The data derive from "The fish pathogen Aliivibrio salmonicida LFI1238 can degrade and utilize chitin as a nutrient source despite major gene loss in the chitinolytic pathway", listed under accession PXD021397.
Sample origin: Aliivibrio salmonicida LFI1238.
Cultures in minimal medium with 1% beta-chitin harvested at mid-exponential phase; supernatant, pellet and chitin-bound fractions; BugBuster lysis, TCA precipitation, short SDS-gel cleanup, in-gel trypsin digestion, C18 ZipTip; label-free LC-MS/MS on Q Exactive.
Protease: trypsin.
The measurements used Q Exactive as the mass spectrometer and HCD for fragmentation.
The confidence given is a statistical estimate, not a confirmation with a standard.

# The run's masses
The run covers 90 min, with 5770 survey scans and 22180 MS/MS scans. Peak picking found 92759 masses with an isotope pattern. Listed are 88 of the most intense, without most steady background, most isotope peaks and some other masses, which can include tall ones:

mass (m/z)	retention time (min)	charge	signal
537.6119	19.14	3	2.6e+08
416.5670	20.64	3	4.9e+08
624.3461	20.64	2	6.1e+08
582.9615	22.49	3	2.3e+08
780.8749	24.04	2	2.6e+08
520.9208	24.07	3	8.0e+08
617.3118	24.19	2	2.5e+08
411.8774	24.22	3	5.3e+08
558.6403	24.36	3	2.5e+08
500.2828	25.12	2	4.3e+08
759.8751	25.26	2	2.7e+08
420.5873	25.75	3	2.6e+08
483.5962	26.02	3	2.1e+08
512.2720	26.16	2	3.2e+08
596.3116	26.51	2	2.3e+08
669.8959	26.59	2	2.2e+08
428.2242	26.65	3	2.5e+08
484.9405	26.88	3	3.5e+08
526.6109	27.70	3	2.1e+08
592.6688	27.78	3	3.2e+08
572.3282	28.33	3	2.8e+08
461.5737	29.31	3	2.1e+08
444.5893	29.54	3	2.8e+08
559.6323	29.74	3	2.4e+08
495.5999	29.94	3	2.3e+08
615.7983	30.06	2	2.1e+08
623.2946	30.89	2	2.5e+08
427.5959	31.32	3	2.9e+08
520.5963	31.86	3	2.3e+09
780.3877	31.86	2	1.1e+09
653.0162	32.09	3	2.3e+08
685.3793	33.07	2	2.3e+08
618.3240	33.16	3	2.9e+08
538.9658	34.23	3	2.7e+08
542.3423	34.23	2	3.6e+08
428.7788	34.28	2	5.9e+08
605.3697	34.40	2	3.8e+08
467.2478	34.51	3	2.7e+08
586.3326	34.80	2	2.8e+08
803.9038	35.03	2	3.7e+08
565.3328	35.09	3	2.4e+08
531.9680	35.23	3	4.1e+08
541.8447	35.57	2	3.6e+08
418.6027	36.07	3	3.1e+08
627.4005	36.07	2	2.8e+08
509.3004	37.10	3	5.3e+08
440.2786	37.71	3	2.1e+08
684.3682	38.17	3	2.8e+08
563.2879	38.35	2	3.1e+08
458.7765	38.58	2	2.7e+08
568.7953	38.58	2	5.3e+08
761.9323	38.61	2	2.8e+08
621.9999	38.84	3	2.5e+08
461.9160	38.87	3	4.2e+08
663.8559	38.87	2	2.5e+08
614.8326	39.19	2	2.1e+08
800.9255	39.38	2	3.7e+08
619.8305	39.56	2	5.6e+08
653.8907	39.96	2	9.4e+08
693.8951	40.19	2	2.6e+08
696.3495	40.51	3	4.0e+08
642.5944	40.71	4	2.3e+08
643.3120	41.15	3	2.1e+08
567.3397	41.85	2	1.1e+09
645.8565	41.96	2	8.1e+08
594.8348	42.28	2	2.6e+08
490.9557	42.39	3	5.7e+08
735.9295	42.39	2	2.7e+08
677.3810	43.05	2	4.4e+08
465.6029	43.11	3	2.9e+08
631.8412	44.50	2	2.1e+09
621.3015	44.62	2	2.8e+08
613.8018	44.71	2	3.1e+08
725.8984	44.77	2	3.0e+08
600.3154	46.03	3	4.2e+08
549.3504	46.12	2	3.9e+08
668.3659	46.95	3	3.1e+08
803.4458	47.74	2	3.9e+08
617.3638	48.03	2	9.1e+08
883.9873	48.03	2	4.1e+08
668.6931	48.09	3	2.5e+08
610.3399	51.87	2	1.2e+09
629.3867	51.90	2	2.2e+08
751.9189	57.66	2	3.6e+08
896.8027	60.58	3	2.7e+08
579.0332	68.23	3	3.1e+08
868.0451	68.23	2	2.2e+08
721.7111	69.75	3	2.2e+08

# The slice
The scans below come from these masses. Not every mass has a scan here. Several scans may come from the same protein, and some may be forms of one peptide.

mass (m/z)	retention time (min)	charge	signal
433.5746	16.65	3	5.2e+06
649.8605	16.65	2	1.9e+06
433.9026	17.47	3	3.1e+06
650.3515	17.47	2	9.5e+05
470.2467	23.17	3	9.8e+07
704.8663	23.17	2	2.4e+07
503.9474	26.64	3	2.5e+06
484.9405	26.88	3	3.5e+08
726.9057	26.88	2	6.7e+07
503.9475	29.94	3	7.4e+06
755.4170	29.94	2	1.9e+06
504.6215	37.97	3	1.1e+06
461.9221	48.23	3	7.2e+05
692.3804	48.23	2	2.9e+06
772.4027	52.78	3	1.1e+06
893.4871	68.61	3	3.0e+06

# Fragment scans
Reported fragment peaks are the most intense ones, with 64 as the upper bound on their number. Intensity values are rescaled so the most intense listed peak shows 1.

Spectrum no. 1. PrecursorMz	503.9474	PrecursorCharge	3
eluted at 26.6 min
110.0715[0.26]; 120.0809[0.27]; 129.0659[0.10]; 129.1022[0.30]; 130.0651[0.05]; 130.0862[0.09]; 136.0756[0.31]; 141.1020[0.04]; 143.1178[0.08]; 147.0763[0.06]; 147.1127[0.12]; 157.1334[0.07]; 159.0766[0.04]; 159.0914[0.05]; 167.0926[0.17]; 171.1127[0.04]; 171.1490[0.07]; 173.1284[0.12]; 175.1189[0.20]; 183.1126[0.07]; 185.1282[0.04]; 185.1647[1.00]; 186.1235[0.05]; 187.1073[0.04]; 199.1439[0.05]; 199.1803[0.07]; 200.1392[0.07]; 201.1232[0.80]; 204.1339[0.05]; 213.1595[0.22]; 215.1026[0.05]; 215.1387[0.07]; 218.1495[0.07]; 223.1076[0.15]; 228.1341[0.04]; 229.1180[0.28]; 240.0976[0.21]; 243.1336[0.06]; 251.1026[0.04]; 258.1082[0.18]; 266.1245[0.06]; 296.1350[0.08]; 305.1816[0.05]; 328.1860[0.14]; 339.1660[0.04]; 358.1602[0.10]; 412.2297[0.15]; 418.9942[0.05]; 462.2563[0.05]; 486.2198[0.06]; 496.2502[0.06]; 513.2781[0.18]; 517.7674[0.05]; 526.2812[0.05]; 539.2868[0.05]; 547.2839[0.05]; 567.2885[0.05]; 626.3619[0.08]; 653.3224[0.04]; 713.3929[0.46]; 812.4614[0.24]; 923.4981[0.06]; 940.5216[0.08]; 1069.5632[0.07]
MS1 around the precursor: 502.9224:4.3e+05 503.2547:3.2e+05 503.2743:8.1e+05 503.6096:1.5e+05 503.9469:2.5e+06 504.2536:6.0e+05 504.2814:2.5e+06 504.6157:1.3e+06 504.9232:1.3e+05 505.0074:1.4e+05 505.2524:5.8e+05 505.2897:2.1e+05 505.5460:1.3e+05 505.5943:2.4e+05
Rank 1: LVDIEQVSLTH(+57.02)AK
Posterior probability: 90%
Could also be: none in contention
Source protein: DNA-directed RNA polymerase subunit alpha (rpoA, B6EPU9)
Assigned peaks:
imm(H): 110.0715
y(1)-H2O: 129.1022
y(1)-NH3: 130.0862
y(1): 147.1127
a(2): 185.1647
VS internal: 187.1073
y(2)-H2O: 200.1392
y(2)-NH3: 201.1232
b(2): 213.1595
VD internal: 215.1026
LT internal: 215.1387
y(2): 218.1495
QV internal: 228.1341
DI internal: 229.1180
EQ-H2O internal: 240.0976
IE internal: 243.1336
EQ internal: 258.1082
H(+57.02)A internal: 266.1245
TH(+57.02) internal: 296.1350
b(3): 328.1860
DIE internal: 358.1602
y(3): 412.2297
DIEQ internal: 486.2198
y(4)-NH3: 496.2502
y(4): 513.2781
y(9)-H2O^2: 526.2812
y(5): 626.3619
y(6): 713.3929
y(7): 812.4614
y(8)-NH3: 923.4981
y(8): 940.5216
y(9): 1069.5632

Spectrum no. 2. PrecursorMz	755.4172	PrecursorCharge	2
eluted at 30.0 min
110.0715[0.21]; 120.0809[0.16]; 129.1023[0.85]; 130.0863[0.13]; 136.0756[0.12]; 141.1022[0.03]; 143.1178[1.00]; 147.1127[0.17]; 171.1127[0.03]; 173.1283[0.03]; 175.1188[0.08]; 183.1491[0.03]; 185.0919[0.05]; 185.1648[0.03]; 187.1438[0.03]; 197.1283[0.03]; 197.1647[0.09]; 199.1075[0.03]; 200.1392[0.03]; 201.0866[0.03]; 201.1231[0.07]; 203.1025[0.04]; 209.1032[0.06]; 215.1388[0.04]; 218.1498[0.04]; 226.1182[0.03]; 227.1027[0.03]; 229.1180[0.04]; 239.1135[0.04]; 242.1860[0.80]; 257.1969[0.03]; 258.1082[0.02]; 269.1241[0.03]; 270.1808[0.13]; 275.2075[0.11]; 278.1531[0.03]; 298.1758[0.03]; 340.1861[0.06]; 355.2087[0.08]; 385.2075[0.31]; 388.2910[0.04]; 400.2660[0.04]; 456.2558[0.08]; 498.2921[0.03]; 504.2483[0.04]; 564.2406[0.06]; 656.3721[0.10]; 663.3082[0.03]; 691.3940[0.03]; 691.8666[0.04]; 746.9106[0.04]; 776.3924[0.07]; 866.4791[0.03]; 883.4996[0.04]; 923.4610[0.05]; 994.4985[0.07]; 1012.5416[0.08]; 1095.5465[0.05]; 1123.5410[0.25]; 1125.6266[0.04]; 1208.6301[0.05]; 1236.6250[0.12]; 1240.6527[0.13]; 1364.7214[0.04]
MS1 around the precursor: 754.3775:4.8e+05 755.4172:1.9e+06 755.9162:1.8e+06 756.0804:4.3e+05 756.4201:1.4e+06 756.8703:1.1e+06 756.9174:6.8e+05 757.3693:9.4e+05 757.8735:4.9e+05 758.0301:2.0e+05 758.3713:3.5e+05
Rank 1: (+57.02)-LVDIEQVSLTHAK
Posterior probability: 85%
Could also be: none in contention
Source protein: DNA-directed RNA polymerase subunit alpha (rpoA, B6EPU9)
Assigned peaks:
imm(H): 110.0715
y(1)-H2O: 129.1023
y(1)-NH3: 130.0863
a(1): 143.1178
y(1): 147.1127
b(1): 171.1127
LT-CO internal: 187.1438
LT-H2O internal: 197.1283
y(2)-H2O: 200.1392
y(2)-NH3: 201.1231
HA internal: 209.1032
LT internal: 215.1388
y(2): 218.1498
DI internal: 229.1180
TH internal: 239.1135
a(2): 242.1860
EQ internal: 258.1082
b(2): 270.1808
y(3): 355.2087
b(3): 385.2075
y(4): 456.2558
b(4): 498.2921
y(6): 656.3721
precursor-NH3^2: 746.9106
y(8)-NH3: 866.4791
y(8): 883.4996
y(9): 1012.5416
y(10): 1125.6266
y(11): 1240.6527

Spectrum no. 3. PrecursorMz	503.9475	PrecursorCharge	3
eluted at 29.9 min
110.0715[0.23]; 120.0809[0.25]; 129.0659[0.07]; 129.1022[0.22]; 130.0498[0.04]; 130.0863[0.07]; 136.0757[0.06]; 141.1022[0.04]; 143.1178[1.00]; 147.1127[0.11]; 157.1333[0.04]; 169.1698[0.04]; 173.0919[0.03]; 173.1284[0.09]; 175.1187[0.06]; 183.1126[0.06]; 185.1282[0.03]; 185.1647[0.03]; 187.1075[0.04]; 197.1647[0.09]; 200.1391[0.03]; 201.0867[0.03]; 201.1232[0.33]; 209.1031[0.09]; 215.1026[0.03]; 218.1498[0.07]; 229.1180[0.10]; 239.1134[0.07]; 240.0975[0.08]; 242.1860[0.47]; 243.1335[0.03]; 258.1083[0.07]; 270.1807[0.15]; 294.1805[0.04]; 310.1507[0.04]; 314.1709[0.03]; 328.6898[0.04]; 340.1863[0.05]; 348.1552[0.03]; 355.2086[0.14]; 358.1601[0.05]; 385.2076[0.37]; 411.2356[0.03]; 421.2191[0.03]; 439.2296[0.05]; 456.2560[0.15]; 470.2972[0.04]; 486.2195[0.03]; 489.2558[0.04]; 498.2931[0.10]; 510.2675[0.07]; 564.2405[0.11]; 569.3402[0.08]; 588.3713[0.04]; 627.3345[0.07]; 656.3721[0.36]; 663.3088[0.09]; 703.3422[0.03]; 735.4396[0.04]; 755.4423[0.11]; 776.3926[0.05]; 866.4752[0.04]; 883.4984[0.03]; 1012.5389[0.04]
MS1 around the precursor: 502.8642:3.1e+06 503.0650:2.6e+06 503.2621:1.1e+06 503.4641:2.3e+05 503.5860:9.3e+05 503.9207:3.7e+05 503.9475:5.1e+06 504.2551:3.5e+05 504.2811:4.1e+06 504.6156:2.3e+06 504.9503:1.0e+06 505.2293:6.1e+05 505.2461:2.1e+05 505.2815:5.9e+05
The same neutral mass as scan 2, at another charge and at about the same time. Recurring here: scan 2's b(4), y(1), y(2), y(3), y(4), y(6), y(8) and y(9).
Rank 1: (+57.02)-LVDIEQVSLTHAK
Posterior probability: 75%
Could also be: none in contention
Source protein: DNA-directed RNA polymerase subunit alpha (rpoA, B6EPU9), if the peptide is right
Assigned peaks:
imm(H): 110.0715
y(1)-H2O: 129.1022
y(1)-NH3: 130.0863
a(1): 143.1178
y(1): 147.1127
VS internal: 187.1075
y(2)-H2O: 200.1391
y(2)-NH3: 201.1232
HA internal: 209.1031
VD internal: 215.1026
y(2): 218.1498
DI internal: 229.1180
TH internal: 239.1134
EQ-H2O internal: 240.0975
a(2): 242.1860
IE internal: 243.1335
EQ internal: 258.1083
b(2): 270.1807
THA internal: 310.1507
y(6)^2: 328.6898
y(3): 355.2086
DIE internal: 358.1601
b(3): 385.2076
y(4)-NH3: 439.2296
y(4): 456.2560
a(4): 470.2972
DIEQ internal: 486.2195
b(4): 498.2931
y(5): 569.3402
b(5): 627.3345
y(6): 656.3721
y(7): 755.4423
y(8)-NH3: 866.4752
y(8): 883.4984
y(9): 1012.5389

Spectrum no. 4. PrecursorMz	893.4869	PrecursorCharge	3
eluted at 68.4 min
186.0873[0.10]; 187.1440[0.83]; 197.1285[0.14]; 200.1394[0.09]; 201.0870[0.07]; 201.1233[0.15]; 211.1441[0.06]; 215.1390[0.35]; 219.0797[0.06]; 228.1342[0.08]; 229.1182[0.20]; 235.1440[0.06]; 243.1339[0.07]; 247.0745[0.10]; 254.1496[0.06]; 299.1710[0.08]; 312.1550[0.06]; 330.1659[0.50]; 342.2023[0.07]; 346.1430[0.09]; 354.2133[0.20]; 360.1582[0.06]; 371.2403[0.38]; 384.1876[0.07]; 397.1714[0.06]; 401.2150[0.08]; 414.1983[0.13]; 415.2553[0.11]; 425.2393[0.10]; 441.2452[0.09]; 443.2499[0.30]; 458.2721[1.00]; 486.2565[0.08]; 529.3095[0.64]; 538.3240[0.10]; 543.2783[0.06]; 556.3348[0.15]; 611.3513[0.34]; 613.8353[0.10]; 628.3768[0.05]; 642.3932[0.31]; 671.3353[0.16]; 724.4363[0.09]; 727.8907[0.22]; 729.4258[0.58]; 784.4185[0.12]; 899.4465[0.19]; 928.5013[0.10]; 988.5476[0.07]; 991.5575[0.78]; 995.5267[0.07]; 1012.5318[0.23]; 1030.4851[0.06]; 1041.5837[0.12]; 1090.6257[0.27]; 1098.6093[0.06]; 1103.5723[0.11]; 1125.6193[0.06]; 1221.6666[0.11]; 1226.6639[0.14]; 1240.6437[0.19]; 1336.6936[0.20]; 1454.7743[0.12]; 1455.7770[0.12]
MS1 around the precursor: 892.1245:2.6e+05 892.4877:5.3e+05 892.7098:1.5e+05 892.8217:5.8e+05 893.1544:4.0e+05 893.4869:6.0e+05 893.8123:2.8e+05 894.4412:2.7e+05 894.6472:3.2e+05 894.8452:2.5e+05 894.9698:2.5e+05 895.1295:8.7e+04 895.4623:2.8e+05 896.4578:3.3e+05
Relative to scan 2, the neutral mass is about 1168.62 Da heavier. The peaks in common include scan 2's y(9), y(10) and y(11).
Rank 1: (-17.03)-QGSVTEFLKPRLVDIEQVSLTHAK
Posterior probability: 55%
Could also be: none in contention
Source protein: DNA-directed RNA polymerase subunit alpha (rpoA, B6EPU9), if the peptide is right
Assigned peaks:
y(2)-H2O: 200.1394
y(2)-NH3: 201.1233
b(11)^2: 613.8353
y(9)-NH3: 995.5267
y(9): 1012.5318
b(20)-NH3^2: 1103.5723
y(10): 1125.6193
b(11): 1226.6639
y(11): 1240.6437
Likely interfering peptide: TIDLIKEDLGQIDMVVYSLASPVR [z=3] - b(2) 215.1390, b(3) 330.1659, y(3) 371.2403, b(4) 443.2499, y(4) 458.2721, y(5) 529.3095, b(5) 556.3348, y(6) 642.3932, y(7) 729.4258, y(9) 991.5575, y(10) 1090.6257, y(11) 1221.6666, y(12) 1336.6936, b(13) 1454.7743

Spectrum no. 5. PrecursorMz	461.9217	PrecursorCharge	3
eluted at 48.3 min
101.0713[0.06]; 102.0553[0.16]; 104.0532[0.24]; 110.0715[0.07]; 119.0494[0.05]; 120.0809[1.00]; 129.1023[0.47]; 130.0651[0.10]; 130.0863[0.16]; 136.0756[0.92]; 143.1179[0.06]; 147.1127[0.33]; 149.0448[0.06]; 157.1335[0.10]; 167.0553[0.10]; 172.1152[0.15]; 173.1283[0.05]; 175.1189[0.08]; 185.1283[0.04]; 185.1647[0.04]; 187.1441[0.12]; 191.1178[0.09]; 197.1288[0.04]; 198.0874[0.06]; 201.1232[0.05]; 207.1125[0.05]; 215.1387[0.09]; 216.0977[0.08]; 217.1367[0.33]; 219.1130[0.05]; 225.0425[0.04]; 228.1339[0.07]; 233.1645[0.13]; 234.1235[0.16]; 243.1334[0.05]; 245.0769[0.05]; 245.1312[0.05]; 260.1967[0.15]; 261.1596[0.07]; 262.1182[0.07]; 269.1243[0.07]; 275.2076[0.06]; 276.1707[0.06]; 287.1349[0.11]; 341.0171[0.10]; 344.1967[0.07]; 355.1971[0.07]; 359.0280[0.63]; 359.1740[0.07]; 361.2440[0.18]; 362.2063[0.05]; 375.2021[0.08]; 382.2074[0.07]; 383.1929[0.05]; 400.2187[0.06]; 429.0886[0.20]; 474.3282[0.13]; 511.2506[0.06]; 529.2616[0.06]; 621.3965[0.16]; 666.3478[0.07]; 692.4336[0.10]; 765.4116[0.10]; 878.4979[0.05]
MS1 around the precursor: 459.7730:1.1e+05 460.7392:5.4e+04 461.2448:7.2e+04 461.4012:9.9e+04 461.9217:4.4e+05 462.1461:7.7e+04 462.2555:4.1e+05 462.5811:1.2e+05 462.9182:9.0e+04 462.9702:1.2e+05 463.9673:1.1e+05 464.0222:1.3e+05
Rank 1: QSAIEYAFLTLK
Posterior probability: 99%
Could also be: none in contention
Source protein: Competence-damaged protein (VSAL_I0633, B6ENH7)
Assigned peaks:
a(1): 101.0713
imm(E): 102.0553
imm(F): 120.0809
y(1)-H2O: 129.1023
y(1)-NH3: 130.0863
imm(Y): 136.0756
y(1): 147.1127
AI-CO internal: 157.1335
AI internal: 185.1283
LT-CO internal: 187.1441
AF-CO internal: 191.1178
LT-H2O internal: 197.1288
b(2)-H2O: 198.0874
LT internal: 215.1387
b(2): 216.0977
AF internal: 219.1130
FL-CO internal: 233.1645
IE internal: 243.1334
y(2): 260.1967
FL internal: 261.1596
b(3)-H2O: 269.1243
b(3): 287.1349
FLT-H2O internal: 344.1967
y(3): 361.2440
FLT internal: 362.2063
b(4)-H2O: 382.2074
b(4)-NH3: 383.1929
b(4): 400.2187
y(4): 474.3282
b(5)-H2O: 511.2506
b(5): 529.2616
y(5): 621.3965
y(6): 692.4336

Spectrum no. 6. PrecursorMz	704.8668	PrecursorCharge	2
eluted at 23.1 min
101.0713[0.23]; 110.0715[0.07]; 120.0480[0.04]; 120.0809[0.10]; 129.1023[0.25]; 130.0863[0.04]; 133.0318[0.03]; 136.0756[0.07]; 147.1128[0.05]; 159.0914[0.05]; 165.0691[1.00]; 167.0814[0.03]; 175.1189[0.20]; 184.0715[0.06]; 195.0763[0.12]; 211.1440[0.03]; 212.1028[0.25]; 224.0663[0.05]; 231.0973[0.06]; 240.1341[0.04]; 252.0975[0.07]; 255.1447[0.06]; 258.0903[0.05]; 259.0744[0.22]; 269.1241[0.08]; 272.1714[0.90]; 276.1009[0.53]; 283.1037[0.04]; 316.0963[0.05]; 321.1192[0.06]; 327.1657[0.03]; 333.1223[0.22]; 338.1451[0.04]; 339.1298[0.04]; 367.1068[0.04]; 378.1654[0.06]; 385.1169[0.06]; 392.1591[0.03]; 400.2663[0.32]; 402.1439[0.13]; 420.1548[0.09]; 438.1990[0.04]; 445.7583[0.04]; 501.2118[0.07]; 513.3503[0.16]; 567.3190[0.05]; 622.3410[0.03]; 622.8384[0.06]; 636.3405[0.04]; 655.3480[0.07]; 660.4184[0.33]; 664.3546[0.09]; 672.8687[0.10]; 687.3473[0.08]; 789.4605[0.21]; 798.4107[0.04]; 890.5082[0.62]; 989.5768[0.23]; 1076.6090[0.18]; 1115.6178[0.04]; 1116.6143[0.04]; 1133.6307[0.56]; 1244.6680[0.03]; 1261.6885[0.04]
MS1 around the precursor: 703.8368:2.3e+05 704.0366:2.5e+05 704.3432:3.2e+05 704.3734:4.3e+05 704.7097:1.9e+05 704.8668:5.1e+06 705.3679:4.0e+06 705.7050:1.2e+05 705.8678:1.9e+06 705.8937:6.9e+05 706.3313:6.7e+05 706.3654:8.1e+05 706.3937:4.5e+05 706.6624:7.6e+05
Rank 1: M(+15.99)QGSVTEFLKPR
Posterior probability: 99%
Could also be: none in contention
Source protein: DNA-directed RNA polymerase subunit alpha (rpoA, B6EPU9)
Assigned peaks:
imm(Q): 101.0713
a(1): 120.0480
imm(F): 120.0809
y(1): 175.1189
b(2)-CH4SO: 212.1028
TE internal: 231.0973
y(2)-NH3: 255.1447
b(2)-H2O: 258.0903
b(2)-NH3: 259.0744
b(3)-CH4SO: 269.1241
y(2): 272.1714
b(2): 276.1009
b(3)-NH3: 316.0963
b(3): 333.1223
TEF internal: 378.1654
a(4): 392.1591
y(3): 400.2663
b(4)-H2O: 402.1439
b(4): 420.1548
y(7)^2: 445.7583
b(5)-H2O: 501.2118
y(4): 513.3503
y(10)^2: 567.3190
y(11)-H2O^2: 622.3410
y(11)-NH3^2: 622.8384
y(5): 660.4184
precursor-CH4SO^2: 672.8687
y(6): 789.4605
y(7): 890.5082
y(8): 989.5768
y(9): 1076.6090
y(10)-H2O: 1115.6178
y(10)-H2O iso1: 1116.6143
y(10): 1133.6307
y(11)-NH3: 1244.6680
y(11): 1261.6885

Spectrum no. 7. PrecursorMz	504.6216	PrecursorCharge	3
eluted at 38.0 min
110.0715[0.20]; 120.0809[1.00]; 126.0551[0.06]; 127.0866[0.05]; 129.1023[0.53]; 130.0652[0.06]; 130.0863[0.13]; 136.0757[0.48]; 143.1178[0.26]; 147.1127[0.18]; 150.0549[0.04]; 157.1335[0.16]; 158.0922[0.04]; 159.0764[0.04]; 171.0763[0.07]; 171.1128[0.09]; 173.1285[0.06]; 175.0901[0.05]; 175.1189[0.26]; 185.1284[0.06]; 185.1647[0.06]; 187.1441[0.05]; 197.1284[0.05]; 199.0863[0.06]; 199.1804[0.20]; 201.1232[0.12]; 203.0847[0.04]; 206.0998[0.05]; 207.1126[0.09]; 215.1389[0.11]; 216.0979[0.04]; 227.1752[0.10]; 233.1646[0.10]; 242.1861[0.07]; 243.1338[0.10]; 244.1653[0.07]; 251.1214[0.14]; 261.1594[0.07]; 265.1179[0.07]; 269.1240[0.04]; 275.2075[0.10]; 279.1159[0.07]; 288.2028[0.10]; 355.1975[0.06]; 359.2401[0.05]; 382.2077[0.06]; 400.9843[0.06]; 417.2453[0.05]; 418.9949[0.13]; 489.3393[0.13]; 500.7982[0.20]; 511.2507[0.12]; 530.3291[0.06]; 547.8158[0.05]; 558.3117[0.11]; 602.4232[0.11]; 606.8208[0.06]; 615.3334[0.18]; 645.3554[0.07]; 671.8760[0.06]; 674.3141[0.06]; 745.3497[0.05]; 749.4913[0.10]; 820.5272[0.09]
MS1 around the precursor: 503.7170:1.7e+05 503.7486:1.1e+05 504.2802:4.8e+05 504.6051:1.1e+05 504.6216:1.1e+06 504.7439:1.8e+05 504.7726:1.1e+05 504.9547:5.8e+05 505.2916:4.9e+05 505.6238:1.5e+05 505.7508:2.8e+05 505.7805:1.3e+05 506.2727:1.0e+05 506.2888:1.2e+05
Relative to scan 5, the neutral mass is about 128.10 Da heavier. Shared peaks include scan 5's b(2) and y(1). Shifted by that mass: scan 5's y(3) to 489.3393 (y(4) here), y(4) to 602.4232 (y(5) here), y(5) to 749.4913 (y(6) here), y(6) to 820.5272 (y(7) here).
Rank 1: QSAIEYAFLTLKK
Posterior probability: 99%
Could also be: none in contention
Source protein: Competence-damaged protein (VSAL_I0633, B6ENH7)
Assigned peaks:
imm(F): 120.0809
y(1)-H2O: 129.1023
y(1)-NH3: 130.0863
imm(Y): 136.0757
y(1): 147.1127
b(2): 216.0979
b(3)-H2O: 269.1240
y(2): 275.2075
b(4)-H2O: 382.2077
y(4): 489.3393
b(5)-H2O: 511.2507
y(9)-H2O^2: 547.8158
y(5): 602.4232
b(6)-H2O: 674.3141
b(7)-H2O: 745.3497
y(6): 749.4913
y(7): 820.5272

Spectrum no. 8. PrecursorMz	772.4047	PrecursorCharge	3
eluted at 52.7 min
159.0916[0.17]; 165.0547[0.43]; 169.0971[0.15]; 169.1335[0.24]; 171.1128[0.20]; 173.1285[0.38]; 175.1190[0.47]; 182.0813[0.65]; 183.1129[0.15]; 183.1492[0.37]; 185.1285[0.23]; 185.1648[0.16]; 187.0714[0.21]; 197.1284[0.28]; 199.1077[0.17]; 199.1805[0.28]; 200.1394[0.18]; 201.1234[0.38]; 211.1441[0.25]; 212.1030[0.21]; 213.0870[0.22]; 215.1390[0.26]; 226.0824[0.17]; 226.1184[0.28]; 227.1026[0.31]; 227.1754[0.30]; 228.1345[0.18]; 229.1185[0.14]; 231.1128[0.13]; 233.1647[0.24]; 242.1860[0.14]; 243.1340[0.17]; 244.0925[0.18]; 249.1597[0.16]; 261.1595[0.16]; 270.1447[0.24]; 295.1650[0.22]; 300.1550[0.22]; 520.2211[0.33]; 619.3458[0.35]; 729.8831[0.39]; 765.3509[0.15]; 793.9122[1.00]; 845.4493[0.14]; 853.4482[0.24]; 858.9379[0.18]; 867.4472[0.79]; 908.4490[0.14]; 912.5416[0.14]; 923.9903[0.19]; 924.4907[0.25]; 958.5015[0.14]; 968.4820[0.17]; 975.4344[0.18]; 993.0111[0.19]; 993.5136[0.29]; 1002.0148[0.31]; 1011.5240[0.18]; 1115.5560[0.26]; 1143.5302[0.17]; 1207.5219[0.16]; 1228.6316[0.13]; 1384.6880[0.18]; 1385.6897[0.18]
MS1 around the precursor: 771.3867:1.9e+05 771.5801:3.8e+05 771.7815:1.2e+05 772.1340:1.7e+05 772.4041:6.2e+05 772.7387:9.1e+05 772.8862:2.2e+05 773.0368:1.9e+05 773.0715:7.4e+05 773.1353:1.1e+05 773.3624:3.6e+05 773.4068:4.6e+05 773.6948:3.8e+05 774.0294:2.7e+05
Rank 1: KLFTEPESERLQQFISSIY
Posterior probability: 99%
Could also be: none in contention
Source protein: Arginine/ornithine periplasmic binding protein-dependent transporter, ATP-binding component (aotP, B6EH60)
Assigned peaks:
y(1): 182.0813
b(2): 242.1860
y(2): 295.1650
b(5): 619.3458
b(12)^2: 729.8831
b(13)^2: 793.9122
b(14)-NH3^2: 858.9379
b(14)^2: 867.4472
b(15)^2: 923.9903
b(15)^2 iso1: 924.4907
b(16)-H2O^2: 958.5015
y(8)-NH3: 968.4820
b(17)-H2O^2: 1002.0148

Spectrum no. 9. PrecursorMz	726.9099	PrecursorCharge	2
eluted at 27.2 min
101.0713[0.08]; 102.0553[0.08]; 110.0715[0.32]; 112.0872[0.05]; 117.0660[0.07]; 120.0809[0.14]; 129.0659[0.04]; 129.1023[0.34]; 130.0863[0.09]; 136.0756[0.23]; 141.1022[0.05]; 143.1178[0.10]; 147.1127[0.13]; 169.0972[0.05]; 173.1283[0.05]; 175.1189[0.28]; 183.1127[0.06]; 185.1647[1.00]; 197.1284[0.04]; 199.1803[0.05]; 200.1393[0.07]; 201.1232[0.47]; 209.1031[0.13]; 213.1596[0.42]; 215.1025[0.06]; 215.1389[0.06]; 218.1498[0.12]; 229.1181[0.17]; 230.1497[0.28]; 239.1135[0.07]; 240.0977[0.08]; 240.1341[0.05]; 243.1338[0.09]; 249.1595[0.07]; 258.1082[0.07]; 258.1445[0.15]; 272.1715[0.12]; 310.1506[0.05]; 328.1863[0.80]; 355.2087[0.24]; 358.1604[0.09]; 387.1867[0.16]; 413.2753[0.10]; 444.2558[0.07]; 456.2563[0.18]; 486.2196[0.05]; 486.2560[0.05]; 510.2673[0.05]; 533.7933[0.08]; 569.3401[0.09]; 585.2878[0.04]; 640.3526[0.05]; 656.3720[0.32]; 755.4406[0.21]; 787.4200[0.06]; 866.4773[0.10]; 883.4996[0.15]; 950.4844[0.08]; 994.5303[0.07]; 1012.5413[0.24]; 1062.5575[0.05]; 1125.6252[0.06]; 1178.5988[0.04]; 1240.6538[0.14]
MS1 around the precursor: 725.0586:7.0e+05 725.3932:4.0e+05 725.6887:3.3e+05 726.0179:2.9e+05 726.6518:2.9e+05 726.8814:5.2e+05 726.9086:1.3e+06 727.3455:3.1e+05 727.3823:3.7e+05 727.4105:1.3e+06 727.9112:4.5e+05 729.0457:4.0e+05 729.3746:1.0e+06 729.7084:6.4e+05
Compared with scan 2, the neutral mass is about 57.01 Da lighter. Shared peaks include scan 2's y(2), y(3), y(4), y(6), y(8), y(9), y(10) and y(11). Moved by the same mass: scan 2's b(2) to 213.1596, b(3) to 328.1863.
Rank 1: LVDIEQVSLTHAK
Posterior probability: 99%
Could also be: none in contention
Source protein: DNA-directed RNA polymerase subunit alpha (rpoA, B6EPU9)
Assigned peaks:
imm(Q): 101.0713
imm(E): 102.0553
imm(H): 110.0715
y(1)-H2O: 129.1023
y(1)-NH3: 130.0863
y(1): 147.1127
a(2): 185.1647
LT-H2O internal: 197.1284
y(2)-H2O: 200.1393
y(2)-NH3: 201.1232
HA internal: 209.1031
b(2): 213.1596
VD internal: 215.1025
LT internal: 215.1389
y(2): 218.1498
DI internal: 229.1181
TH internal: 239.1135
EQ-H2O internal: 240.0977
IE internal: 243.1338
EQ internal: 258.1082
THA internal: 310.1506
b(3): 328.1863
y(3): 355.2087
DIE internal: 358.1604
y(4): 456.2563
DIEQ internal: 486.2196
y(5): 569.3401
y(6): 656.3720
y(7): 755.4406
y(8): 883.4996
y(9)-H2O: 994.5303
y(9): 1012.5413
y(10): 1125.6252
y(11): 1240.6538

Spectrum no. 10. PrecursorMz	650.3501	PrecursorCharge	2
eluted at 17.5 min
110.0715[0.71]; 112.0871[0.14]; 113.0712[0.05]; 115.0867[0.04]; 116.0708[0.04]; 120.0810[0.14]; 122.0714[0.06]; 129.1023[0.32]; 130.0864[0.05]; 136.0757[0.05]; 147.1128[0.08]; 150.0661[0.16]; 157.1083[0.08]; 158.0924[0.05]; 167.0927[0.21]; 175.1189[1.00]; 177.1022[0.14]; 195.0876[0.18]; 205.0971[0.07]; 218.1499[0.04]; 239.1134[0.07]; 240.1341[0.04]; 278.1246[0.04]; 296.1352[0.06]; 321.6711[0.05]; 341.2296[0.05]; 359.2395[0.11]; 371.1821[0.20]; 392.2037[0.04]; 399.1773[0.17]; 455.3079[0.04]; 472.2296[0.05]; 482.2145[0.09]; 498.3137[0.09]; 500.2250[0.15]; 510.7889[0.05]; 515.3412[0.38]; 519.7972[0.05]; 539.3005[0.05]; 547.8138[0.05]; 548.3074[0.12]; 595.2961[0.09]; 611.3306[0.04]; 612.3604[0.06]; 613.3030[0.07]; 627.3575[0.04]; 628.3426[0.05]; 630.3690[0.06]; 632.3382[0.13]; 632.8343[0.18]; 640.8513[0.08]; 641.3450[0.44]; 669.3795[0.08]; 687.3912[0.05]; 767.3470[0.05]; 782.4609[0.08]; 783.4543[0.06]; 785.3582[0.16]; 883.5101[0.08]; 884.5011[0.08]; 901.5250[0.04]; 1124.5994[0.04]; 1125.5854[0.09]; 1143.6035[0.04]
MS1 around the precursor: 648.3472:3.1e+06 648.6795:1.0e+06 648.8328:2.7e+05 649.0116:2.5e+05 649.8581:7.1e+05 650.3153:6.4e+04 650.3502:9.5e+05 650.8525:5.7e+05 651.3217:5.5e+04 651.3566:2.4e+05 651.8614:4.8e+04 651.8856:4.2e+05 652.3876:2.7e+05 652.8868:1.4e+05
Rank 1: GFGHTLGN(+0.98)ALRR
Posterior probability: 99%
Could also be: none in contention
Source protein: DNA-directed RNA polymerase subunit alpha (rpoA, B6EPU9)
Assigned peaks:
imm(H): 110.0715
imm(R-NH3): 112.0871
imm(F): 120.0810
y(1)-H2O: 157.1083
y(1)-NH3: 158.0924
GH-CO internal: 167.0927
y(1): 175.1189
a(2): 177.1022
GH internal: 195.0876
b(2): 205.0971
HT internal: 239.1134
GHT-H2O internal: 278.1246
GHT internal: 296.1352
ALR internal: 341.2296
a(4): 371.1821
b(4): 399.1773
a(5): 472.2296
b(5)-H2O: 482.2145
y(4)-NH3: 498.3137
b(5): 500.2250
y(9)-H2O^2: 510.7889
y(4): 515.3412
y(9)^2: 519.7972
y(10)-H2O^2: 539.3005
y(10)^2: 548.3074
b(6)-H2O: 595.2961
y(5): 630.3690
precursor-H2O^2: 641.3450
y(6): 687.3912
b(8)-H2O: 767.3470
y(7)-NH3: 783.4543
b(8): 785.3582
y(8)-H2O: 883.5101
y(8)-NH3: 884.5011
y(8): 901.5250
b(11): 1125.5854

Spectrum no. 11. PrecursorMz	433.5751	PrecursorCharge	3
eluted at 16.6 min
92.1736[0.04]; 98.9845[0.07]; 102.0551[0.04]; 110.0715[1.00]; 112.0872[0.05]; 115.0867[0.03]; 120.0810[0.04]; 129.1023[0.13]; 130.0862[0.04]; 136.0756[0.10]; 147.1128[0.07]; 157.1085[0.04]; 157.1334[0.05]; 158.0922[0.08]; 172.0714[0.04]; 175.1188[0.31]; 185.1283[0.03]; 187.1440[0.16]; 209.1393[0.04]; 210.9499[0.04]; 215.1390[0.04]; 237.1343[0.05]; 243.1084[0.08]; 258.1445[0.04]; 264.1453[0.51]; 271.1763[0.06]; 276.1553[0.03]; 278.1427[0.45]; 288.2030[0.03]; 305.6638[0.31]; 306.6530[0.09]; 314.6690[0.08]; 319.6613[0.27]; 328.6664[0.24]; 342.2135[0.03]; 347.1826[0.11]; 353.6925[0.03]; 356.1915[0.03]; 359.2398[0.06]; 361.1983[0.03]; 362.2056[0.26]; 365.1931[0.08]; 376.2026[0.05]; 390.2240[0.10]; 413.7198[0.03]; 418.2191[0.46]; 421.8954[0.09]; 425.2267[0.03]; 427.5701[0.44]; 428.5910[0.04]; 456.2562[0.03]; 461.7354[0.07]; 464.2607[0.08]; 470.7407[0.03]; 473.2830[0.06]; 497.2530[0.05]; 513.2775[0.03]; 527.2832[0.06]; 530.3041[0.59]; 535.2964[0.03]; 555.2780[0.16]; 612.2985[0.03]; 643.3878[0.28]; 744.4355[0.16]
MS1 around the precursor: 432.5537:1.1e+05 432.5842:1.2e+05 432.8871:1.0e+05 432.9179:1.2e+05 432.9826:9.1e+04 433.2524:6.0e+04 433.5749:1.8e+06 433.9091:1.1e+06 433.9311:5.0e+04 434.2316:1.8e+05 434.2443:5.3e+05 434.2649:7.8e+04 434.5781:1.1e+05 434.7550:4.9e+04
Rank 1: RGFGHTLGNALR
Posterior probability: 99%
Could also be: none in contention
Source protein: DNA-directed RNA polymerase subunit alpha (rpoA, B6EPU9)
Assigned peaks:
imm(H): 110.0715
imm(R-NH3): 112.0872
imm(F): 120.0810
y(1)-H2O: 157.1085
AL-CO internal: 157.1334
y(1)-NH3: 158.0922
GN internal: 172.0714
y(1): 175.1188
AL internal: 185.1283
TL-CO internal: 187.1440
TL internal: 215.1390
GNA internal: 243.1084
y(2)-NH3: 271.1763
b(5)^2: 278.1427
y(2): 288.2030
b(6)-H2O^2: 319.6613
b(6)^2: 328.6664
y(3)-NH3: 342.2135
LGNA internal: 356.1915
y(3): 359.2398
b(3): 361.1983
b(7)-H2O^2: 376.2026
a(4): 390.2240
b(8)^2: 413.7198
b(4): 418.2191
precursor-H2O^3: 427.5701
y(4)-NH3: 456.2562
b(9)-H2O^2: 461.7354
b(9)^2: 470.7407
y(4): 473.2830
b(10)-H2O^2: 497.2530
y(5)-NH3: 513.2775
a(5): 527.2832
y(5): 530.3041
b(5): 555.2780
y(6): 643.3878
y(7): 744.4355

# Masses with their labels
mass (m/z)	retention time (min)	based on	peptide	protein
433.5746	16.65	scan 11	RGFGHTLGNALR	rpoA
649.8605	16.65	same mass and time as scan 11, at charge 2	RGFGHTLGNALR	rpoA
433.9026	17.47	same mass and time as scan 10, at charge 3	GFGHTLGN(+0.98)ALRR	rpoA
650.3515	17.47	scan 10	GFGHTLGN(+0.98)ALRR	rpoA
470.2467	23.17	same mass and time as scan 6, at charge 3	M(+15.99)QGSVTEFLKPR	rpoA
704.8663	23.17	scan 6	M(+15.99)QGSVTEFLKPR	rpoA
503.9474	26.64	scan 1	LVDIEQVSLTH(+57.02)AK	rpoA
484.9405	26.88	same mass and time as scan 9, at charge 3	LVDIEQVSLTHAK	rpoA
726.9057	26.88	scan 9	LVDIEQVSLTHAK	rpoA
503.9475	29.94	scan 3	(+57.02)-LVDIEQVSLTHAK (uncertain)	rpoA, if the peptide is right
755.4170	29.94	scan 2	(+57.02)-LVDIEQVSLTHAK	rpoA
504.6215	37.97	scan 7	QSAIEYAFLTLKK	Competence-damaged protein (B6ENH7)
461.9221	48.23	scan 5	QSAIEYAFLTLK	Competence-damaged protein (B6ENH7)
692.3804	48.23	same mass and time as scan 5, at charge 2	QSAIEYAFLTLK	Competence-damaged protein (B6ENH7)
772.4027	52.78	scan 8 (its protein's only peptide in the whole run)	KLFTEPESERLQQFISSIY	aotP (rests on one peptide)
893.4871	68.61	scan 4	(-17.03)-QGSVTEFLKPRLVDIEQVSLTHAK (uncertain)	rpoA, if the peptide is right

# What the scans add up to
- Scans 1, 2, 6, 9, 10 and 11: 4 peptides of DNA-directed RNA polymerase subunit alpha (rpoA, B6EPU9). These scans cover residues 1-25 and 33-45 of its 329 residues. Scans 3 and 4 may belong here too.
- Scans 5 and 7: 2 peptides of Competence-damaged protein (VSAL_I0633, B6ENH7). These scans cover residues 147-159 of its 165 residues.